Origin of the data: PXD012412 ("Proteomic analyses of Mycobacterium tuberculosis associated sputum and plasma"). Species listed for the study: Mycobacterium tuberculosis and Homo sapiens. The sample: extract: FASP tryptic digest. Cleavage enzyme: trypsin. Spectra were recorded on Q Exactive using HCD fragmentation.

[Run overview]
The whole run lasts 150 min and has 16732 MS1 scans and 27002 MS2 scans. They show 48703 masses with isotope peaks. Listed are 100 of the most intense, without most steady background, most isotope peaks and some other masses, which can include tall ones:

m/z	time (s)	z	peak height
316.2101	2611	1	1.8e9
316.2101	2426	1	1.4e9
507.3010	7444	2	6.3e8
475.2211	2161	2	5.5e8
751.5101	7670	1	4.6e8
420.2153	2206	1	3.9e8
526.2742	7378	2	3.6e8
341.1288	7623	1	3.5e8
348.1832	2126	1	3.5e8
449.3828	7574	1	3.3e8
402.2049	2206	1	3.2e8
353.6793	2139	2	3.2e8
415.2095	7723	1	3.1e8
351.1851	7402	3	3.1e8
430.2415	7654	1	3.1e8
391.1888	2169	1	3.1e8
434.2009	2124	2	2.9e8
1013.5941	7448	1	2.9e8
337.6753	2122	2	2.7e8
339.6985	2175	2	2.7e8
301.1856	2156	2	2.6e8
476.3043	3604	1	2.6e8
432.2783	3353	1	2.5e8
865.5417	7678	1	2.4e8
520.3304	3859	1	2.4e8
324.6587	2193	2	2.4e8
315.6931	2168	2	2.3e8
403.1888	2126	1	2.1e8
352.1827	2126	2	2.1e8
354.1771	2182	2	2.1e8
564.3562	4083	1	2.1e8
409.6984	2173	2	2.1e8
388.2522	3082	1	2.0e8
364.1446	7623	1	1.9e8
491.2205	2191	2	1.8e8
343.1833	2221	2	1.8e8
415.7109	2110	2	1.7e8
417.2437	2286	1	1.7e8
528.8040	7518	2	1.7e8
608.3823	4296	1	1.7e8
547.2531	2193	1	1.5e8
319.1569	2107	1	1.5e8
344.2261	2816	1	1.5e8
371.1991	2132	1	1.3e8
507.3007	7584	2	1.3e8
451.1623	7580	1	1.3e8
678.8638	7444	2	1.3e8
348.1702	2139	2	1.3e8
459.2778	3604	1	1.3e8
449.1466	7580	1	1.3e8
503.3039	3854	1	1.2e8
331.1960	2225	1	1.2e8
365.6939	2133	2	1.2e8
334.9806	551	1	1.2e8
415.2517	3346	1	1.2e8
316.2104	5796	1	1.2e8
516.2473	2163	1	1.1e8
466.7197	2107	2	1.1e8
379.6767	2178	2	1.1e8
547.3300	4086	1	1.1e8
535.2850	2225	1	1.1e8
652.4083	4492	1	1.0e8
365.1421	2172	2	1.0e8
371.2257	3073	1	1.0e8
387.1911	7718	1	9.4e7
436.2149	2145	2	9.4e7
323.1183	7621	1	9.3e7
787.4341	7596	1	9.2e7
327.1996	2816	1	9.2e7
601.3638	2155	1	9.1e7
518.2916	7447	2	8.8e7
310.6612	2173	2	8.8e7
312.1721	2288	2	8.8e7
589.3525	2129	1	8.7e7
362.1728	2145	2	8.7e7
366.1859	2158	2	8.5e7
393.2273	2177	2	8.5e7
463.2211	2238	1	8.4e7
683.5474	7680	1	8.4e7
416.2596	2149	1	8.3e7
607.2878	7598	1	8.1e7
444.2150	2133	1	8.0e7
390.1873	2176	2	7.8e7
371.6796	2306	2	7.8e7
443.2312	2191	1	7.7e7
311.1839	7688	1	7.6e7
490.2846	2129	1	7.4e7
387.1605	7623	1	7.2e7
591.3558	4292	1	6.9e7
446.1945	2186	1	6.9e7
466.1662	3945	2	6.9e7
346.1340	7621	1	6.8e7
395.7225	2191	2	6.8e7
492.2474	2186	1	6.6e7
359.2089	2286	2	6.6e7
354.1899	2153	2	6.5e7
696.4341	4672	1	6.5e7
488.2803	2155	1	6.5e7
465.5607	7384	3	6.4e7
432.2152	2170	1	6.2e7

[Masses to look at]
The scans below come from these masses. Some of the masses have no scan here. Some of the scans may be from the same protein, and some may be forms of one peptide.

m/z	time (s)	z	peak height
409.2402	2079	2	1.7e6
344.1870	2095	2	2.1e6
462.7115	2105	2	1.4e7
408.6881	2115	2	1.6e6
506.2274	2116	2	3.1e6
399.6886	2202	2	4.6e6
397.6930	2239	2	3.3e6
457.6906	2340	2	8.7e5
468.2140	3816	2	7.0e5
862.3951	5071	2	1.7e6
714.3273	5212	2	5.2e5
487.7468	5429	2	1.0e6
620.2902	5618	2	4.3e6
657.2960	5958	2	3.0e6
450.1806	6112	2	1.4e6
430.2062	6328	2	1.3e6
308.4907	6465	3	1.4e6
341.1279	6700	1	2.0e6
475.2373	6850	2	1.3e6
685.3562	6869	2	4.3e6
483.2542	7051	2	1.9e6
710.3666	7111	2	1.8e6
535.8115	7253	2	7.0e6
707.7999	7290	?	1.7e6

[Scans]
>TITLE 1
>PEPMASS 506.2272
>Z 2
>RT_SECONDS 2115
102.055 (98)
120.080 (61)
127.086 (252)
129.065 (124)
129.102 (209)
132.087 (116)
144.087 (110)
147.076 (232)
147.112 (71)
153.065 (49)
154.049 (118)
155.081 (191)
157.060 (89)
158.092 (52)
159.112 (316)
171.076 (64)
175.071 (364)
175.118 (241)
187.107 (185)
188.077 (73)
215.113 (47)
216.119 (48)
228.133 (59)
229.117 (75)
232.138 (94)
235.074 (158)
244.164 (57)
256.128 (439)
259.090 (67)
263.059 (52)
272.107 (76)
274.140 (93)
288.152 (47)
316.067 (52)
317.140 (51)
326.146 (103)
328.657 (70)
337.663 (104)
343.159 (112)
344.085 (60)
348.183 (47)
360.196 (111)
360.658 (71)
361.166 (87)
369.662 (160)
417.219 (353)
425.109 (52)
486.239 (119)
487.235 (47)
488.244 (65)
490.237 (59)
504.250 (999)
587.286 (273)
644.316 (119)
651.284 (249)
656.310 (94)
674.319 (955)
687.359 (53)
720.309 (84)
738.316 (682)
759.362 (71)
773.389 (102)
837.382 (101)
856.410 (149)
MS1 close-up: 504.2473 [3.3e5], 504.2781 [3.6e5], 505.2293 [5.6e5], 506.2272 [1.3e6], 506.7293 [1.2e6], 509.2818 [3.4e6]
Peak assignments: y1 +R = 175.12, y2 +G = 232.14, y4 +GA = 360.20, y5 +G = 417.22, y6 +S = 504.25, y7 +M[Oxidation] = 651.28, y7^2 = 326.15, y8 +S = 738.32, y8^2 = 369.66, y9 +V = 837.38, b2 +SS = 175.07, b3 +V = 274.14, b4 +S = 361.17, y1-NH3 = 158.09, y2-NH3 = 215.11, y6-H2O = 486.24, y7-CH4SO = 587.29, y7-H2O^2 = 317.14, y8-CH4SO = 674.32, y8-H2O = 720.31, y8-CH4SO^2 = 337.66, y8-H2O^2 = 360.66, y9-CH4SO = 773.39, b2-H2O = 157.06, b3-H2O = 256.13, b4-H2O = 343.16, a2 = 147.08, internal GA = 129.07, internal SV-CO = 159.11, internal SV = 187.11, internal SM[Oxidation] = 235.07
Call: SSVSM[Oxidation]SGGAGR [99%]
Protein: Keratin, type II cytoskeletal 4 (KRT4, P19013) (or a close relative), a common contaminant

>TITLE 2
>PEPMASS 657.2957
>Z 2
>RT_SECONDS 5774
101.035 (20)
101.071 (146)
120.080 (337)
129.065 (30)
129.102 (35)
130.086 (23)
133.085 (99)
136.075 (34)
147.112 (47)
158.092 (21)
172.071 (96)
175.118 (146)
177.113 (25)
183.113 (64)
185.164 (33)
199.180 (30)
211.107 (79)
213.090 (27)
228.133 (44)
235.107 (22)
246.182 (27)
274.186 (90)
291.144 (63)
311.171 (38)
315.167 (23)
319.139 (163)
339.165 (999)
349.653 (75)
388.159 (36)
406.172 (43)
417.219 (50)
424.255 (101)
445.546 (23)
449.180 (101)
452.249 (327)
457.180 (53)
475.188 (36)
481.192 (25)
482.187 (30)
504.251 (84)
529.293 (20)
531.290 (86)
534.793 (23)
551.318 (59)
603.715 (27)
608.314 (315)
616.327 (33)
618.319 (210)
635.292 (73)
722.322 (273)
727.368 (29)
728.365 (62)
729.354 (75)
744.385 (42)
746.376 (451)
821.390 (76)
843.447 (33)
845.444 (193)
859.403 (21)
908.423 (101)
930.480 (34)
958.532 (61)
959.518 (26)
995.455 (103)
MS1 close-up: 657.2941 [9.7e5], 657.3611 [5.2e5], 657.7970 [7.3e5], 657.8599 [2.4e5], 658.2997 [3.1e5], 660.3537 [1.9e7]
Against scan 1, this peptide measures about 302.14 Da heavier. Shared peaks include scan 1's y1, y5 and y6.
Peak assignments: y1 +R = 175.12, y5 = 417.22, y6 +S = 504.25, y7 +M = 635.29, y8 +S = 722.32, y9 +V = 821.39, y10 +S = 908.42, y11 +S = 995.46, b1 +[Carbamyl]-G = 101.04, b2 +A = 172.07, b3 +F = 319.14, b4 +S = 406.17, y1-NH3 = 158.09, b4-H2O = 388.16, b5-H2O = 475.19, a3 = 291.14, imm F = 120.08
Call: [Carbamyl]-GAFSSVSMSGGAGR [85%]
Protein: Keratin, type II cytoskeletal 4 (KRT4, P19013) (or a close relative), a common contaminant

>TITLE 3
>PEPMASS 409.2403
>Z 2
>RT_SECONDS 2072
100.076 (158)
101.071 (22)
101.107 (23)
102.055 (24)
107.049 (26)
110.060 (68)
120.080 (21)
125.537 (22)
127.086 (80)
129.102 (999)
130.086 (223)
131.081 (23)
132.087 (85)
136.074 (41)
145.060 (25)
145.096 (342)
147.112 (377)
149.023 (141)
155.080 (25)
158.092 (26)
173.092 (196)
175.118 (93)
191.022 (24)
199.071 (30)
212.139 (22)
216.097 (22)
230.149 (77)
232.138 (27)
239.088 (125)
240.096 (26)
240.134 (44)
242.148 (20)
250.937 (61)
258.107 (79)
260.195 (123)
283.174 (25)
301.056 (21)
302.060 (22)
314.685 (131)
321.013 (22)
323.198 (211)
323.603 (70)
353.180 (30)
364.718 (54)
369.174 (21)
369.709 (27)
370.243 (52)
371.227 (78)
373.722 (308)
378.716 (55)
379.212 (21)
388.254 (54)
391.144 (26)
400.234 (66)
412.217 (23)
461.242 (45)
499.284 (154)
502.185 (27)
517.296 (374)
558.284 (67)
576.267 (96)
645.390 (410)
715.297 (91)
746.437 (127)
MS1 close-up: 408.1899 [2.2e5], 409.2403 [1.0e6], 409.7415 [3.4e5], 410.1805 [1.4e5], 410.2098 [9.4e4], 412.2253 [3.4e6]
Peak assignments: y1 +K = 147.11, y2 +L = 260.20, y3 +Q = 388.25, y4 +E = 517.30, y5 +K = 645.39, y5^2 = 323.20, y6 +T = 746.44, y6^2 = 373.72, b2 +AT = 173.09, b5 +KEQ = 558.28, y1-H2O = 129.10, y1-NH3 = 130.09, y3-H2O = 370.24, y3-NH3 = 371.23, y4-H2O = 499.28, y5-NH3^2 = 314.69, y6-H2O^2 = 364.72, b2-H2O = 155.08, b3-H2O = 283.17, b4-H2O = 412.22, a2 = 145.10, precursor-H2O^2 = 400.23, internal TK-H2O = 212.14, internal TK = 230.15, internal EQ-H2O = 240.10, internal QL = 242.15, internal EQ = 258.11, imm Q = 101.07, imm K = 101.11, imm E = 102.06
Call: ATKEQLK [99%]
Protein: Albumin (ALB, P02768)

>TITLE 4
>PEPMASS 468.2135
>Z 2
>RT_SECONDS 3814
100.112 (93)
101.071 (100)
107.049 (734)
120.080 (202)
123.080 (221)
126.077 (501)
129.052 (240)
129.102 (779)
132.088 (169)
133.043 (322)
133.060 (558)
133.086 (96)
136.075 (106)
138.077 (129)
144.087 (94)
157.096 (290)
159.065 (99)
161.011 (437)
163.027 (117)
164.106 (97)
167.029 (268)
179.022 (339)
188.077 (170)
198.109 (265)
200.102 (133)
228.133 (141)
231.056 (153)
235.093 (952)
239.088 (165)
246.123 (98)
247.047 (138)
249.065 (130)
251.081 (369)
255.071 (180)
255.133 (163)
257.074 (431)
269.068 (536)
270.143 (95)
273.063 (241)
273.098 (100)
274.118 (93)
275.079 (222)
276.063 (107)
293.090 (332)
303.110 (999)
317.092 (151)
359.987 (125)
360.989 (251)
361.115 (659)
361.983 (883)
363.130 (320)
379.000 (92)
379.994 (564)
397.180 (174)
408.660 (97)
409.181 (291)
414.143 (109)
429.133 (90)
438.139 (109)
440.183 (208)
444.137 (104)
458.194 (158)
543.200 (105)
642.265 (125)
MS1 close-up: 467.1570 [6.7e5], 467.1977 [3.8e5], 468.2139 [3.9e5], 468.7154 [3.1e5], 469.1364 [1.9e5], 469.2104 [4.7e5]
Peak assignments: y1 +N = 133.06, y2 +C[Carbamidomethyl] = 293.09, b1 +[Carbamyl]-I = 157.10, b2 +A = 228.13, y2-H2O = 275.08, y2-NH3 = 276.06, a1 = 129.10, imm Q = 101.07, imm C(cam) = 133.04
Call: [Carbamyl]-IAQSSLC[Carbamidomethyl]N [30%]
Protein: Uteroglobin (SCGB1A1, P11684), if the peptide is right

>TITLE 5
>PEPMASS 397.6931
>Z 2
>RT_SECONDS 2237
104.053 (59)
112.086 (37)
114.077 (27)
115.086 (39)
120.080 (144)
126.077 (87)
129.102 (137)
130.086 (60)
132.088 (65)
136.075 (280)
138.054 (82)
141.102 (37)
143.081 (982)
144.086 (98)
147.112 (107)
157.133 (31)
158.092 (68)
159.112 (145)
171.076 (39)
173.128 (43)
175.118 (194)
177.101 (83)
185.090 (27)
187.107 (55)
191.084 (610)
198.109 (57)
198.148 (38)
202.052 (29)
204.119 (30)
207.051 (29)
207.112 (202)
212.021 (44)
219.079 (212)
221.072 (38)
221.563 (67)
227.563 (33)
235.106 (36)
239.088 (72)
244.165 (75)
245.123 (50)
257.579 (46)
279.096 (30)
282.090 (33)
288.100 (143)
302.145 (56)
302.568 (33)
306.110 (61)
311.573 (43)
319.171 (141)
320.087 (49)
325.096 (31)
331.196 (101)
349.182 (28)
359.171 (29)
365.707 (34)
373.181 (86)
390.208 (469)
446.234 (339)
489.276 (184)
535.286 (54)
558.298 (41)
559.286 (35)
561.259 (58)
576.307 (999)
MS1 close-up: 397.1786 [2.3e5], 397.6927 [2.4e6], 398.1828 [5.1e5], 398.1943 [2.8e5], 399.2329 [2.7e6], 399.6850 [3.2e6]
Peak assignments: y1 +R = 175.12, y3 +GS = 319.17, y4 +A = 390.21, y5 +V = 489.28, y6 +S = 576.31, b2 +SM = 219.08, b3 +S = 306.11, y1-NH3 = 158.09, y2-NH3 = 245.12, y3-NH3 = 302.15, y4-NH3 = 373.18, y6-H2O = 558.30, y6-NH3 = 559.29, b3-H2O = 288.10, a2 = 191.08, internal SV-CO = 159.11, internal SV = 187.11, imm M = 104.05, imm R-NH3 = 112.09
Call: SMSVAGSR [99%]
Protein: Keratin, type II cytoskeletal 4 (KRT4, P19013) (or a close relative), a common contaminant

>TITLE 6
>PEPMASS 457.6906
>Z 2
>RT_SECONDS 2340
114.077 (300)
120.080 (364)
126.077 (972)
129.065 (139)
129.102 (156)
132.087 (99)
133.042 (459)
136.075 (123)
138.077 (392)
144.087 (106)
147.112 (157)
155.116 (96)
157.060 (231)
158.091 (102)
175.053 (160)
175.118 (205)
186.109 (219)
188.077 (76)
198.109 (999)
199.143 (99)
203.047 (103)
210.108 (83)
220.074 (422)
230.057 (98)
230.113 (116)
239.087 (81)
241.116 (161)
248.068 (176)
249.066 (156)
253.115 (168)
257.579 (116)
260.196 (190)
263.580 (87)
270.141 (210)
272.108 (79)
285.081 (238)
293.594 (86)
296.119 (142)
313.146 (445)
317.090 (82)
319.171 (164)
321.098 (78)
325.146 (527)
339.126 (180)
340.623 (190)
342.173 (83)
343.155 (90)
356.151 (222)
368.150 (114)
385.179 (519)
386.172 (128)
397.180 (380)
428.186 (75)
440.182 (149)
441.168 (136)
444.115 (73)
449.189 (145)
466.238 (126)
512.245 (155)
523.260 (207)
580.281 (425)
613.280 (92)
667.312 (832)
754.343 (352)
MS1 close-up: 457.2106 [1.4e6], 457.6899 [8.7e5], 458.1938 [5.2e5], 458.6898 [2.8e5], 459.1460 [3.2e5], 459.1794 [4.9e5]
Peak assignments: y1 +R = 175.12, y3 +GS = 319.17, y4 +F = 466.24, y5 +G = 523.26, y6 +G = 580.28, y7 +S = 667.31, y8 +S = 754.34, b2 +C[Carbamidomethyl]S = 248.07, y1-NH3 = 158.09, b2-H2O = 230.06, b3-H2O = 317.09, a1 = 133.04, a2 = 220.07, imm F = 120.08
Call: C[Carbamidomethyl]SSGGFGSR [99%]
Protein: Keratin, type II cytoskeletal 4 (KRT4, P19013) (or a close relative), a common contaminant

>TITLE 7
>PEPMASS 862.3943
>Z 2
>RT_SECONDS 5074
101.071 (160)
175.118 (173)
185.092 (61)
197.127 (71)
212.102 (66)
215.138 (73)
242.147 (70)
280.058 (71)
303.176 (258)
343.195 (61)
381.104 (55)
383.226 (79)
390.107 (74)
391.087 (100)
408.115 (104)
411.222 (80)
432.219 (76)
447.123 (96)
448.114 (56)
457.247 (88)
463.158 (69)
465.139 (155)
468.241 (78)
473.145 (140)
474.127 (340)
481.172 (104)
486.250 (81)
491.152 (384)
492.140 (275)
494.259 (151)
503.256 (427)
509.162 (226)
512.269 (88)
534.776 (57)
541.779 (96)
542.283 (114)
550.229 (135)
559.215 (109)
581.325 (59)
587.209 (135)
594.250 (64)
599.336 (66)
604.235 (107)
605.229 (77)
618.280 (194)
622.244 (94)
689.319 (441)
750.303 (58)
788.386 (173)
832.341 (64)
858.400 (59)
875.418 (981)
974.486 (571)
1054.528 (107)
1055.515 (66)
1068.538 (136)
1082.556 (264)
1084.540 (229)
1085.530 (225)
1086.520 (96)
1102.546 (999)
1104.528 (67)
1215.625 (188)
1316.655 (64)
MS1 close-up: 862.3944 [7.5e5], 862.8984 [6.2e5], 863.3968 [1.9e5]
Peak assignments: y1 +R = 175.12, y2 +Q = 303.18, y3 +E = 432.22, y4 +A = 503.26, y5 +D = 618.28, y6 +A = 689.32, y7 +V = 788.39, y8 +S = 875.42, y9 +V = 974.49, y10 +Q = 1102.55, y11 +L = 1215.63, b2 +QC[Trioxidation] = 280.06, b3 +Q = 408.12, b4 +T = 509.16, b5 +L = 622.24, b6 +Q = 750.30, y8-NH3 = 858.40, y10-H2O = 1084.54, y10-NH3 = 1085.53, b3-H2O = 390.11, b3-NH3 = 391.09, b4-H2O = 491.15, b4-NH3 = 492.14, b5-H2O = 604.24, b7-NH3 = 832.34, a1 = 101.07, a4 = 481.17, a5 = 594.25, internal TL-H2O = 197.13, internal TL = 215.14, internal LQ = 242.15, internal QTL = 343.20, internal C[Trioxidation]QT = 381.10
Call: QC[Trioxidation]QTLQVSVADAEQR [90%]
Protein: Keratin, type II cytoskeletal 4 (KRT4, P19013) (or a close relative), a common contaminant

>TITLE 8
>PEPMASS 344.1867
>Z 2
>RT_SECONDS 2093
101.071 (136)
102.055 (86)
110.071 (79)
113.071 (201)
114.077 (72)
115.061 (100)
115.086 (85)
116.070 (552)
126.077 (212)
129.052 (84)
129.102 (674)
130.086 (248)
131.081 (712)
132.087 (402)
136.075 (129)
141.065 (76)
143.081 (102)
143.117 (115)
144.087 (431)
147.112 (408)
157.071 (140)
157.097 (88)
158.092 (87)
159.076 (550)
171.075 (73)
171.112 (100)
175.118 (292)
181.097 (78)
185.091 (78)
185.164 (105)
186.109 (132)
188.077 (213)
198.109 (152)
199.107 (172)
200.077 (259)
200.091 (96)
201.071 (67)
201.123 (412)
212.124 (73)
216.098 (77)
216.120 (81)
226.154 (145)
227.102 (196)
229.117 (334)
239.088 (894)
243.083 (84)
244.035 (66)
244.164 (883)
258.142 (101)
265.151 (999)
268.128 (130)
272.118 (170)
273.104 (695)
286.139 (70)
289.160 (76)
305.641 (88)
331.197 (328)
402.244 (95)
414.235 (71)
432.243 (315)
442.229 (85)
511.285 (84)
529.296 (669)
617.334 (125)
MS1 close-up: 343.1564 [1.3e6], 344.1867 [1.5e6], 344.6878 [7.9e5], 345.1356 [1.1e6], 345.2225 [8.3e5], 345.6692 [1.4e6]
Peak assignments: y1 +K = 147.11, y2 +P = 244.16, y3 +S = 331.20, y4 +T = 432.24, y5 +P = 529.30, y5^2 = 265.15, b2 +AS = 159.08, y1-H2O = 129.10, y1-NH3 = 130.09, y2-H2O = 226.15, y4-H2O = 414.24, y5-H2O = 511.29, b2-H2O = 141.07, a2 = 131.08, internal SPT-H2O = 268.13, internal SPT = 286.14
Call: ASPTSPK [99%]
Protein: Immunoglobulin alpha-2 heavy chain (P0DOX2) (or a close relative)

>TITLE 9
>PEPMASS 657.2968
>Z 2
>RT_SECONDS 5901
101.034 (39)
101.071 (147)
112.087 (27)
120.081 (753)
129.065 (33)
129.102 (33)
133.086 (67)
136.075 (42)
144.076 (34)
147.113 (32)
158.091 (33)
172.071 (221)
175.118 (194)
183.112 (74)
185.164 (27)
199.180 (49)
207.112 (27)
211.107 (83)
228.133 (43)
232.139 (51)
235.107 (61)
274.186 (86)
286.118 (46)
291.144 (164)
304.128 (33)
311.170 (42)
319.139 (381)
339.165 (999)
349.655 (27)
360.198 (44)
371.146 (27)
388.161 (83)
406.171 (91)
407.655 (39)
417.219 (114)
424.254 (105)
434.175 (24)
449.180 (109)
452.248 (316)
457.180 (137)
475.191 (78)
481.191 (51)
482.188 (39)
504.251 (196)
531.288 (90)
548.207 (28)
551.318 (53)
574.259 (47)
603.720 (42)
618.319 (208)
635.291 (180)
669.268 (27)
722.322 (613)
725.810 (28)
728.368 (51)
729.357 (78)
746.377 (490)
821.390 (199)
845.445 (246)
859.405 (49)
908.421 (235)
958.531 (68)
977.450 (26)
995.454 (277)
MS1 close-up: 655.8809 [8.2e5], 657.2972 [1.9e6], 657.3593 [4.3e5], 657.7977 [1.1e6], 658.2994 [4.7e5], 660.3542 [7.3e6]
Same precursor as scan 2, but 2 min later. Recurring here: that scan's y1, y5, y6, y7, y8, y9, y10 and y11.
Peak assignments: y1 +R = 175.12, y2 +G = 232.14, y4 +GA = 360.20, y5 +G = 417.22, y6 +S = 504.25, y7 +M = 635.29, y8 +S = 722.32, y9 +V = 821.39, y10 +S = 908.42, y11 +S = 995.45, b1 +[Carbamyl]-G = 101.03, b2 +A = 172.07, b3 +F = 319.14, b4 +S = 406.17, y1-NH3 = 158.09, y11-H2O = 977.45, b4-H2O = 388.16, b5-H2O = 475.19, b6-H2O = 574.26, a2 = 144.08, a3 = 291.14, internal GA-CO = 101.07, internal GA = 129.07, internal FS-CO = 207.11, internal FS = 235.11, imm R-NH3 = 112.09, imm F = 120.08
Call: [Carbamyl]-GAFSSVSMSGGAGR [85%]
Protein: Keratin, type II cytoskeletal 4 (KRT4, P19013) (or a close relative), a common contaminant

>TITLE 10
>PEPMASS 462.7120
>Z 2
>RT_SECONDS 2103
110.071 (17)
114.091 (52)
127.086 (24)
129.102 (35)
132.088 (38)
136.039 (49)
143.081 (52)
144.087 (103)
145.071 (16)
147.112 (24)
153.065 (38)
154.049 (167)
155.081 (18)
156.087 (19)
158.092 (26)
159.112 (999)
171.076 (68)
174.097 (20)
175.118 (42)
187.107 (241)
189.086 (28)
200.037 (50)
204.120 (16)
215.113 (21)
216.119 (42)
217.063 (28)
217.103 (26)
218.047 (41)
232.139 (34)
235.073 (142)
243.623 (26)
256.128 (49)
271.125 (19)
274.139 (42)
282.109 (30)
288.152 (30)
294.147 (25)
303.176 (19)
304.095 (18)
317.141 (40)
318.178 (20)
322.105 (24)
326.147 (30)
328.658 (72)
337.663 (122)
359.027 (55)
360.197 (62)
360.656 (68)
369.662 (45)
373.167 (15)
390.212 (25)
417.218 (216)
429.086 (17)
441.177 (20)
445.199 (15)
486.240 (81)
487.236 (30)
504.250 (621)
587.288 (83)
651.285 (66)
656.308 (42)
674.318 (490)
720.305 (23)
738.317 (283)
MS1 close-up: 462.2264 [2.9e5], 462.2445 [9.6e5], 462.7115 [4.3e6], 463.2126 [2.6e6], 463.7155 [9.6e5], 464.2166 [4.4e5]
Against scan 1, the neutral mass is about 87.03 Da lighter. Shared peaks include that scan's y2, y4, y5, y6, y7, y7^2, y8 and y8^2. Moved by the same mass: that scan's b3 to 187.11 (b2 here), b4 to 274.14 (b3 here).
Peak assignments: y1 +R = 175.12, y2 +G = 232.14, y3 +A = 303.18, y4 +G = 360.20, y5 +G = 417.22, y6 +S = 504.25, y7 +M[Oxidation] = 651.29, y7^2 = 326.15, y8 +S = 738.32, y8^2 = 369.66, b2 +SV = 187.11, b3 +S = 274.14, y1-NH3 = 158.09, y2-NH3 = 215.11, y6-H2O = 486.24, y6-H2O^2 = 243.62, y7-CH4SO = 587.29, y7-CH4SO^2 = 294.15, y7-H2O^2 = 317.14, y8-CH4SO = 674.32, y8-H2O = 720.31, y8-CH4SO^2 = 337.66, y8-H2O^2 = 360.66, b3-H2O = 256.13, a2 = 159.11, internal SM[Oxidation]-H2O = 217.06, internal SM[Oxidation] = 235.07, internal SM[Oxidation]S-H2O = 304.10, internal SM[Oxidation]S = 322.11
Call: SVSM[Oxidation]SGGAGR [99%]
Protein: Keratin, type II cytoskeletal 4 (KRT4, P19013) (or a close relative), a common contaminant

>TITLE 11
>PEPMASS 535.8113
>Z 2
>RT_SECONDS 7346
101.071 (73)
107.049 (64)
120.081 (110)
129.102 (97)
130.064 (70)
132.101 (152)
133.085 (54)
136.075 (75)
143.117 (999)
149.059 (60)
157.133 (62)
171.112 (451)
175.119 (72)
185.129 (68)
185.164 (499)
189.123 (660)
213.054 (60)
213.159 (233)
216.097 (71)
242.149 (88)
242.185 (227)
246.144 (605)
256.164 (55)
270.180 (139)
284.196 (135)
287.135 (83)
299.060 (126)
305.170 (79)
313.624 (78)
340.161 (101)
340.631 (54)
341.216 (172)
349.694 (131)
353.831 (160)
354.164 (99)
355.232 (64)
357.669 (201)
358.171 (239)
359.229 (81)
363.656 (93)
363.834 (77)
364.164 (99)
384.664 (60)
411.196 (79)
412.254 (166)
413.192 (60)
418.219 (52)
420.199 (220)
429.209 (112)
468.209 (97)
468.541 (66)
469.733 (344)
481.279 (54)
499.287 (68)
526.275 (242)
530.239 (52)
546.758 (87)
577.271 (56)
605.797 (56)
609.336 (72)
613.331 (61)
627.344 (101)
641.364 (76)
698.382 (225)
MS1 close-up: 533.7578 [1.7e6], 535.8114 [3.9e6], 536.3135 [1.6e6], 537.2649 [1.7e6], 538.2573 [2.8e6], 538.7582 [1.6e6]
Peak assignments: y1 +L = 132.10, y2 +G = 189.12, b1 +[Carbamidomethyl]-L = 171.11, b2 +V = 270.18, b3 +A = 341.22, b4 +A = 412.25, b5 +S = 499.29, b6 +Q = 627.34, b7 +A = 698.38, y3-H2O = 284.20, y4-H2O = 355.23, y7-H2O = 641.36, b5-H2O = 481.28, b6-H2O = 609.34, a1 = 143.12, a2 = 242.19, internal VAA = 242.15, internal AAL = 256.16, internal ASQ = 287.14, internal AASQ = 358.17, imm Q = 101.07
Call: [Carbamidomethyl]-LVAASQAALGL [90%]
Protein: Albumin (ALB, P02768)

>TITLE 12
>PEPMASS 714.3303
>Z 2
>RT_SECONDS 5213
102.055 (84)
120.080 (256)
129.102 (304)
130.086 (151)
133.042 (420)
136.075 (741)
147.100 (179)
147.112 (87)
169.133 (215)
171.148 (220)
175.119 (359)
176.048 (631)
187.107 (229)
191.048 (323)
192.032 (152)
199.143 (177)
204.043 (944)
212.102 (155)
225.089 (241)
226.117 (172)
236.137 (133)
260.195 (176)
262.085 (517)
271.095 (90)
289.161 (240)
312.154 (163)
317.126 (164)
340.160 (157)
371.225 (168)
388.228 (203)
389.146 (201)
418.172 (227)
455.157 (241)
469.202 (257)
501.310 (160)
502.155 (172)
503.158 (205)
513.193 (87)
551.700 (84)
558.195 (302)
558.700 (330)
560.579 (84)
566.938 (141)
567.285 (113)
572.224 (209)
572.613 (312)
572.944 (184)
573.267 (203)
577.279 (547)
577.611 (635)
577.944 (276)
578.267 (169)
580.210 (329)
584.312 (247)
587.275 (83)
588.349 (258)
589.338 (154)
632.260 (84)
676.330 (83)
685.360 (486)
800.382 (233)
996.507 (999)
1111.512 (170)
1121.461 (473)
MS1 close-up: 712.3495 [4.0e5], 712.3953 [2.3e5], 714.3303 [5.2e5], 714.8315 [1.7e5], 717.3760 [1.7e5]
Peak assignments: y1 +R = 175.12, y5 = 584.31, y6 +T = 685.36, y7 +D = 800.38, y9 +PV = 996.51, b1 +[Carbamyl]-C[Carbamidomethyl] = 204.04, b2 +L = 317.13, y5-NH3 = 567.29, a1 = 176.05, internal DPV = 312.15, imm C(cam) = 133.04
Call: [Carbamyl]-C[Carbamidomethyl]LDPVDTPNPTR [90%]
Protein: Antileukoproteinase (SLPI, P03973)

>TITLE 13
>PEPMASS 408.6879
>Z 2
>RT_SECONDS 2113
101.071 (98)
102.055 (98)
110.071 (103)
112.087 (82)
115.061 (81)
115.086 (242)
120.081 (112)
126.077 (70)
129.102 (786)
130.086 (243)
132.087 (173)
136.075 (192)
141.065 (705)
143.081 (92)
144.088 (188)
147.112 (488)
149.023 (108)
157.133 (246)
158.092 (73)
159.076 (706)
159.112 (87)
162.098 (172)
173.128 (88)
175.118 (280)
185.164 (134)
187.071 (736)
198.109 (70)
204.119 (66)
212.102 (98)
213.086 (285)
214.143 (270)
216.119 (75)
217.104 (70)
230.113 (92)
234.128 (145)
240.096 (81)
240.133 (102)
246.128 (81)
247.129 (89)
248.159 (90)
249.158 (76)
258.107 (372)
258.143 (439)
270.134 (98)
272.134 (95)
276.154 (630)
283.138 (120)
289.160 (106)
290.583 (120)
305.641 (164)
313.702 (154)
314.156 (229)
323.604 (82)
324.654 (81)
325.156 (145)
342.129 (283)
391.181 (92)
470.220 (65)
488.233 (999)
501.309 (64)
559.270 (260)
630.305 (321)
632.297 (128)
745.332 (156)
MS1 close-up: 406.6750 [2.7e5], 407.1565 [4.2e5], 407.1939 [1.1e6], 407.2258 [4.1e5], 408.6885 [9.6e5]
Peak assignments: y1 +K = 147.11, y2 +E = 276.15, y3 +D = 391.18, y4 +P = 488.23, y5 +A = 559.27, y6 +A = 630.31, y7 +D = 745.33, b2 +AD = 187.07, b3 +A = 258.11, y1-H2O = 129.10, y1-NH3 = 130.09, y2-H2O = 258.14, y4-H2O = 470.22, b3-H2O = 240.10, a2 = 159.08, a3 = 230.11, internal AA-CO = 115.09, internal AA = 143.08, internal PD = 213.09, internal AAP = 240.13, internal PDE = 342.13, imm E = 102.06
Call: ADAAPDEK [99%]
Protein: Polymeric immunoglobulin receptor (PIGR, P01833)

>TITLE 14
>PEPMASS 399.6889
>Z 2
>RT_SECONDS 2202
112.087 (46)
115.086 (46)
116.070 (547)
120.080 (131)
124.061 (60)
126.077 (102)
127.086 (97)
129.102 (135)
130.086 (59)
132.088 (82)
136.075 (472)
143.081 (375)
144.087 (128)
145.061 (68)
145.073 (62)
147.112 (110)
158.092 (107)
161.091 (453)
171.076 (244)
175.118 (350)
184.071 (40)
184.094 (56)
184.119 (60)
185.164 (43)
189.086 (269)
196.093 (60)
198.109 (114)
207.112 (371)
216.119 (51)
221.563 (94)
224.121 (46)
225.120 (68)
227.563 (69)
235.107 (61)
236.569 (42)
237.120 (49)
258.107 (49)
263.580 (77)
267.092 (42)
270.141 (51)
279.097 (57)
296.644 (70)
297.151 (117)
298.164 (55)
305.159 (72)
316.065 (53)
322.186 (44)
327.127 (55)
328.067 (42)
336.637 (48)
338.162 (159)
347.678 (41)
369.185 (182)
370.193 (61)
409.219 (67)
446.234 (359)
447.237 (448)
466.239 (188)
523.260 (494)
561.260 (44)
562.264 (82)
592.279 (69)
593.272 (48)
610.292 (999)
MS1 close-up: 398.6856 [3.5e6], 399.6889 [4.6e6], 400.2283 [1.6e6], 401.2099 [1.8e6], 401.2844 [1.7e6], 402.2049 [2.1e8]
Peak assignments: y1 +R = 175.12, y2 +F = 322.19, y3 +S = 409.22, y4 +G = 466.24, y5 +G = 523.26, y6 +S = 610.29, b2 +ST = 189.09, y1-NH3 = 158.09, y2-NH3 = 305.16, y6-H2O = 592.28, y6-H2O^2 = 296.64, b2-H2O = 171.08, b3-H2O = 258.11, a2 = 161.09, imm R-NH3 = 112.09, imm F = 120.08
Call: STSGGSFR [99%]
Protein: Keratin, type II cytoskeletal 5 (KRT5, P13647) (or a close relative), a common contaminant

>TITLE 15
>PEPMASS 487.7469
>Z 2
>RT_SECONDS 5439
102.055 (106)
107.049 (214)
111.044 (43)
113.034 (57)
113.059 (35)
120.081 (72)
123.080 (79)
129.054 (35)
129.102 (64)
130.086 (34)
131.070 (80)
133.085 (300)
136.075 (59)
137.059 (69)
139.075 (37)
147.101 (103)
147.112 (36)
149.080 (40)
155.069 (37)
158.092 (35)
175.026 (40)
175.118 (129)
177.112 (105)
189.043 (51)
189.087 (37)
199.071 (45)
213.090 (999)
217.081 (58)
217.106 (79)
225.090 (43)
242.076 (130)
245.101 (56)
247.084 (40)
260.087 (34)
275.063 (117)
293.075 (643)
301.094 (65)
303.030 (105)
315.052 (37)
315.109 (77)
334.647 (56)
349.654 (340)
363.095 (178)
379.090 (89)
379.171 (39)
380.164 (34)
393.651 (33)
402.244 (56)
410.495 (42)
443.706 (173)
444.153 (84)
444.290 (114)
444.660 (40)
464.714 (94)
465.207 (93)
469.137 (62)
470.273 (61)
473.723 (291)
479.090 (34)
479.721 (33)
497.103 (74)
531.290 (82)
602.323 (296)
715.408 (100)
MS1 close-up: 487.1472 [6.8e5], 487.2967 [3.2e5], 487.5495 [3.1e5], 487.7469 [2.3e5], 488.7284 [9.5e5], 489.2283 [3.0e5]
Peak assignments: y1 +R = 175.12, y3 +LN = 402.24, y4 +E = 531.29, y5 +A = 602.32, y6 +I = 715.41, b2 +[Carbamyl]-SE = 260.09, y1-NH3 = 158.09, b2-H2O = 242.08, imm E = 102.06
Call: [Carbamyl]-SEIAELNR [40%]
Protein: Keratin, type II cytoskeletal 4 (KRT4, P19013) (or a close relative), a common contaminant, if the peptide is right

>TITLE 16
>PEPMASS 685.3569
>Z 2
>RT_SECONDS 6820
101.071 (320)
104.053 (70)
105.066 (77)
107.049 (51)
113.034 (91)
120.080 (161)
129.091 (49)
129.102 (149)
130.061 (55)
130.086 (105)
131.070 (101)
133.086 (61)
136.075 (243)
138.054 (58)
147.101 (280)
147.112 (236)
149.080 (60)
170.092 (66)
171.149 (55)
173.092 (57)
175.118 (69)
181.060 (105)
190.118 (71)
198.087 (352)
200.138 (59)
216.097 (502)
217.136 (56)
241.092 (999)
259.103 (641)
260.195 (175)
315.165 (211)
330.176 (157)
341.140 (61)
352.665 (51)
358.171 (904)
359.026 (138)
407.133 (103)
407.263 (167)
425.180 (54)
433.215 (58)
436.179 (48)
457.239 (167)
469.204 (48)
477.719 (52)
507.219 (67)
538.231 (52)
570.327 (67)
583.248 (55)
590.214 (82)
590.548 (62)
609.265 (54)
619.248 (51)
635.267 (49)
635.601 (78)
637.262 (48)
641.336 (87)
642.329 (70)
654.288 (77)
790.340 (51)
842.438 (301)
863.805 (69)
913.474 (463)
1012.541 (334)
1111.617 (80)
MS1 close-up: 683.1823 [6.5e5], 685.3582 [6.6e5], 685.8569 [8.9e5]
Peak assignments: y1 +K = 147.11, y2 +I = 260.20, y3 +F = 407.26, y4 +Y = 570.33, y7 +GTN = 842.44, y8 +A = 913.47, y9 +V = 1012.54, y10 +V = 1111.62, b2 +[Carbamyl]-SQ = 259.10, b3 +V = 358.17, b4 +V = 457.24, y1-H2O = 129.10, y1-NH3 = 130.09, b2-H2O = 241.09, b3-NH3 = 341.14, a3 = 330.18, internal TN-H2O = 198.09, internal TN = 216.10, internal NYF = 425.18, internal GTNY = 436.18, imm Q = 101.07, imm F = 120.08, imm Y = 136.08
Call: [Carbamyl]-SQVVAGTNYFIK [90%]
Protein: Cystatin-B (CSTB, P04080)

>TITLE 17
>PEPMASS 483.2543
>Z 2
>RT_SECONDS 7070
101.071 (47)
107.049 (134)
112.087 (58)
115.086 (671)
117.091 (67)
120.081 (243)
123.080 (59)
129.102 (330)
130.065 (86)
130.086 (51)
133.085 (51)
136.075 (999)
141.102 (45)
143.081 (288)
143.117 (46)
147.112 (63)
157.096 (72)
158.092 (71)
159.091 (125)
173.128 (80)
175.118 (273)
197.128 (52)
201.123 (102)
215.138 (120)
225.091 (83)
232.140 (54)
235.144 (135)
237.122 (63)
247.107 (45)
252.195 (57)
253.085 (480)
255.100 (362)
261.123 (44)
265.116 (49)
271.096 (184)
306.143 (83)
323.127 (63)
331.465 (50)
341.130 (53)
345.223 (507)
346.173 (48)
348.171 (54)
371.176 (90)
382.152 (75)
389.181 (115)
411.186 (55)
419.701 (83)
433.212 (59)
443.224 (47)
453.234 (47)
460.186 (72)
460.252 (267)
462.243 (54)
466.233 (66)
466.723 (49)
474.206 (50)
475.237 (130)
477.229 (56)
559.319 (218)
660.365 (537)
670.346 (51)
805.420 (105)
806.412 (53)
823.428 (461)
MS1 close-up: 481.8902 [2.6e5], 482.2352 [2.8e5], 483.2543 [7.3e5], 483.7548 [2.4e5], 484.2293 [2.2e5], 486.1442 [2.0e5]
Peak assignments: y1 +R = 175.12, y2 +G = 232.14, y3 +L = 345.22, y4 +D = 460.25, y5 +V = 559.32, y6 +T = 660.37, y7 +Y = 823.43, b1 +[Carbamyl]-V = 143.08, b2 +Y = 306.14, y1-NH3 = 158.09, y4-NH3 = 443.22, y7-H2O = 805.42, b3-H2O = 389.18, a1 = 115.09, internal TV-CO = 173.13, internal TV = 201.12, internal YT-CO = 237.12, internal YT-H2O = 247.11, internal YT = 265.12, imm R-NH3 = 112.09, imm Y = 136.08
Call: [Carbamyl]-VYTVDLGR [85%]
Protein: Polymeric immunoglobulin receptor (PIGR, P01833)

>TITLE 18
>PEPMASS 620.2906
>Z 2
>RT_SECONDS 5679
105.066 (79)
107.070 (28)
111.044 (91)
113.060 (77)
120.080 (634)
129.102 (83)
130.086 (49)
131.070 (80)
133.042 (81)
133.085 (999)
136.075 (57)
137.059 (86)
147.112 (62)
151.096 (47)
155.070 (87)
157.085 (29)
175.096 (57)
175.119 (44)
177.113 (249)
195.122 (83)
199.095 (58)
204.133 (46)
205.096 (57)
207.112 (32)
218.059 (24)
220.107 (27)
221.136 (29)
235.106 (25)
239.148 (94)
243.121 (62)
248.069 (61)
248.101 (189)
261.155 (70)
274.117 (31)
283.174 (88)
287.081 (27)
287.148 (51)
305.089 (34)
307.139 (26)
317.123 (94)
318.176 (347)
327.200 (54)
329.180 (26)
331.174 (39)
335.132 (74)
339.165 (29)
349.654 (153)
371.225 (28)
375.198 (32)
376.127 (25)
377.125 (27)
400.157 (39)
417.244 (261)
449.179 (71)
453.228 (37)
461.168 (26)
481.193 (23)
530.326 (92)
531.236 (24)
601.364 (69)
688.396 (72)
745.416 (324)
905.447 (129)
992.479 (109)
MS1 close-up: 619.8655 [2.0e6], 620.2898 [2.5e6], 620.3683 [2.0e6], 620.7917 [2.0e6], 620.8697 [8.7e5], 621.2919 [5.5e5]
Peak assignments: y1 +K = 147.11, y2 +G = 204.13, y3 +G = 261.16, y4 +G = 318.18, y5 +V = 417.24, y6 +I = 530.33, y7 +A = 601.36, y8 +S = 688.40, y9 +G = 745.42, y10 +C[Carbamidomethyl] = 905.45, y10^2 = 453.23, y11 +S = 992.48, b2 +[Carbamyl]-GF = 248.10, b3 +S = 335.13, y1-H2O = 129.10, y1-NH3 = 130.09, b3-H2O = 317.12, a2 = 220.11, a3 = 307.14, internal FS-CO = 207.11, internal C[Carbamidomethyl]G = 218.06, internal FS = 235.11, internal SC[Carbamidomethyl] = 248.07, internal SC[Carbamidomethyl]G-H2O = 287.08, internal SC[Carbamidomethyl]G = 305.09, internal IVGG = 327.20, internal GSAI = 329.18, internal SAIV = 371.23, internal C[Carbamidomethyl]GSA = 376.13, imm F = 120.08, imm C(cam) = 133.04
Call: [Carbamyl]-GFSC[Carbamidomethyl]GSAIVGGGK [85%]
Protein: Keratin, type II cytoskeletal 4 (KRT4, P19013) (or a close relative), a common contaminant

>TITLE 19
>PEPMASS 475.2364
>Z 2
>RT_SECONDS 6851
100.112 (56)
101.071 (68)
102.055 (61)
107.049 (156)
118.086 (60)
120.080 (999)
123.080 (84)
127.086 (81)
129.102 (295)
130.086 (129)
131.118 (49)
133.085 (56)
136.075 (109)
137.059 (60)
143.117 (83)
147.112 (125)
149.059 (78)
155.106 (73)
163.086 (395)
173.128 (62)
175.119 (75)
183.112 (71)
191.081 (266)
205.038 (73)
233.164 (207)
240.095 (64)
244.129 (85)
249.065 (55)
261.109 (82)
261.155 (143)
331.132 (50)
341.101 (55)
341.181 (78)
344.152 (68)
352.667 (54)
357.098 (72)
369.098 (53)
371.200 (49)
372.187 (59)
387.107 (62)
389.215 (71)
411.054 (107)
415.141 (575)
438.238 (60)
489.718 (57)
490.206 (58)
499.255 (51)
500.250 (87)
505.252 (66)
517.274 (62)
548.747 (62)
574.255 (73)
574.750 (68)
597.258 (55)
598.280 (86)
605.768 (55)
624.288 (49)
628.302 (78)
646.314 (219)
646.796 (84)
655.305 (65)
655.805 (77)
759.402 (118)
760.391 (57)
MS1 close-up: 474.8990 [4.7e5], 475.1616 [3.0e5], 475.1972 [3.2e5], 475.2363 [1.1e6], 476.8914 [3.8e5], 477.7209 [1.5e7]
Peak assignments: y1 +K = 147.11, y2 +N = 261.16, y3 +Q = 389.22, y4 +Q = 517.27, y5 +E = 646.31, y6 +L = 759.40, b1 +[Carbamyl]-F = 191.08, y1-H2O = 129.10, y1-NH3 = 130.09, y2-NH3 = 244.13, y3-NH3 = 372.19, y4-NH3 = 500.25, y5-H2O = 628.30, y6-H2O^2 = 371.20, a1 = 163.09, imm Q = 101.07, imm E = 102.06, imm F = 120.08
Call: [Carbamyl]-FLEQQNK [90%]
Protein: Keratin, type II cytoskeletal 4 (KRT4, P19013) (or a close relative), a common contaminant

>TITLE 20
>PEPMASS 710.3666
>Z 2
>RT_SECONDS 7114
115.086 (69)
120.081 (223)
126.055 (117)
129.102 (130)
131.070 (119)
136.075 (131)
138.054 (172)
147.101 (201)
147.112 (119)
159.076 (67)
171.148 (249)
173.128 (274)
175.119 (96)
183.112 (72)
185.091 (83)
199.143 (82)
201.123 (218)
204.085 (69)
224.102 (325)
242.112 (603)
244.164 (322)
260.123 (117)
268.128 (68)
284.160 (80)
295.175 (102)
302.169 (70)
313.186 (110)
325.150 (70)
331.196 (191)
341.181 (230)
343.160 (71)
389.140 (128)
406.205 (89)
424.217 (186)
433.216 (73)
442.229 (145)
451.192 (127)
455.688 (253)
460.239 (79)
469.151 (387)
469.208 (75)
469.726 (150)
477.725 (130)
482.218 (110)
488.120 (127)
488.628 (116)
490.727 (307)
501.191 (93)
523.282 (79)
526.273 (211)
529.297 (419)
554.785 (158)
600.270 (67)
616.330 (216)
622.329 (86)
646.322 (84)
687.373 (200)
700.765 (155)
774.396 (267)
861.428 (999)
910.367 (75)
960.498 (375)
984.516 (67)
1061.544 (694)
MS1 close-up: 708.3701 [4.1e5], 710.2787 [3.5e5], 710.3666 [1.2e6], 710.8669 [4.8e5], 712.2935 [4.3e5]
Relative to scan 8, this peptide measures about 732.36 Da heavier. Shared peaks include that scan's y1, y2, y3 and y5.
Peak assignments: y1 +K = 147.11, y2 +P = 244.16, y3 +S = 331.20, y5 +PT = 529.30, y6 +S = 616.33, y8 +SA = 774.40, y9 +S = 861.43, y10 +V = 960.50, y11 +T = 1061.54, b2 +GT = 159.08, b3 +T = 260.12, b5 +VT = 460.24, y1-H2O = 129.10, y3-H2O = 313.19, y13-H2O^2 = 622.33, b3-H2O = 242.11, b4-H2O = 341.18, b5-H2O = 442.23, internal TV-CO = 173.13, internal TV-H2O = 183.11, internal SP = 185.09, internal TV = 201.12, internal TTV-H2O = 284.16, internal TTV = 302.17, internal SASP = 343.16
Call: GTTVTVSSASPTSPK [99%]
Protein: Immunoglobulin alpha-2 heavy chain (P0DOX2)

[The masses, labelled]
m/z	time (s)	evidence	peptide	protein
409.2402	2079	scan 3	ATKEQLK	ALB
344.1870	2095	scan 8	ASPTSPK	Immunoglobulin alpha-2 heavy chain (P0DOX2) (or a close relative)
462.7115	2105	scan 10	SVSM[Oxidation]SGGAGR	KRT4 (or a close relative), a contaminant
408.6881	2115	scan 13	ADAAPDEK	PIGR
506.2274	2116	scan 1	SSVSM[Oxidation]SGGAGR	KRT4 (or a close relative), a contaminant
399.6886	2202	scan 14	STSGGSFR	KRT5 (or a close relative), a contaminant
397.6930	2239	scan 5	SMSVAGSR	KRT4 (or a close relative), a contaminant
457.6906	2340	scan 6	C[Carbamidomethyl]SSGGFGSR	KRT4 (or a close relative), a contaminant
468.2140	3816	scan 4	[Carbamyl]-IAQSSLC[Carbamidomethyl]N (only a guess)	SCGB1A1, if the peptide is right
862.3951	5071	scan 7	QC[Trioxidation]QTLQVSVADAEQR	KRT4 (or a close relative), a contaminant
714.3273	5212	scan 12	[Carbamyl]-C[Carbamidomethyl]LDPVDTPNPTR	SLPI
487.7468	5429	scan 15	[Carbamyl]-SEIAELNR (only a guess)	KRT4 (or a close relative), a contaminant, if the peptide is right
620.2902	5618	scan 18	[Carbamyl]-GFSC[Carbamidomethyl]GSAIVGGGK	KRT4 (or a close relative), a contaminant
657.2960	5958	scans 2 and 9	[Carbamyl]-GAFSSVSMSGGAGR	KRT4 (or a close relative), a contaminant
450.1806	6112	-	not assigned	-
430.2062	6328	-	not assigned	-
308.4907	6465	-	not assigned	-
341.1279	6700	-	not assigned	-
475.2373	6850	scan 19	[Carbamyl]-FLEQQNK	KRT4 (or a close relative), a contaminant
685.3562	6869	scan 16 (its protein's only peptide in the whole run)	[Carbamyl]-SQVVAGTNYFIK	CSTB (rests on one peptide)
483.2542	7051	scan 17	[Carbamyl]-VYTVDLGR	PIGR
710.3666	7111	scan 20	GTTVTVSSASPTSPK	Immunoglobulin alpha-2 heavy chain (P0DOX2)
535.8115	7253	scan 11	[Carbamidomethyl]-LVAASQAALGL	ALB
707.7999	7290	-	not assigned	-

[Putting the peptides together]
- Scans 1, 2, 5, 6, 7, 9, 10, 18 and 19: 8 peptides of Keratin, type II cytoskeletal 4 (KRT4, P19013), a common contaminant. These scans cover residues 14-26, 28-50, 62-69, 157-163 and 375-389 of its 520 residues. 1 of the peptides could also come from a close relative. Scan 15 may belong here too.
- Scans 3 and 11: 2 peptides of Albumin (ALB, P02768). These scans cover residues 563-569 and 599-609 of its 609 residues.
- Scans 8 and 20: 2 peptides of Immunoglobulin alpha-2 heavy chain (P0DOX2). These scans cover residues 108-122 of its 455 residues. 1 of the peptides could also come from a close relative.
- Scans 13 and 17: 2 peptides of Polymeric immunoglobulin receptor (PIGR, P01833). These scans cover residues 139-146 and 578-585 of its 764 residues.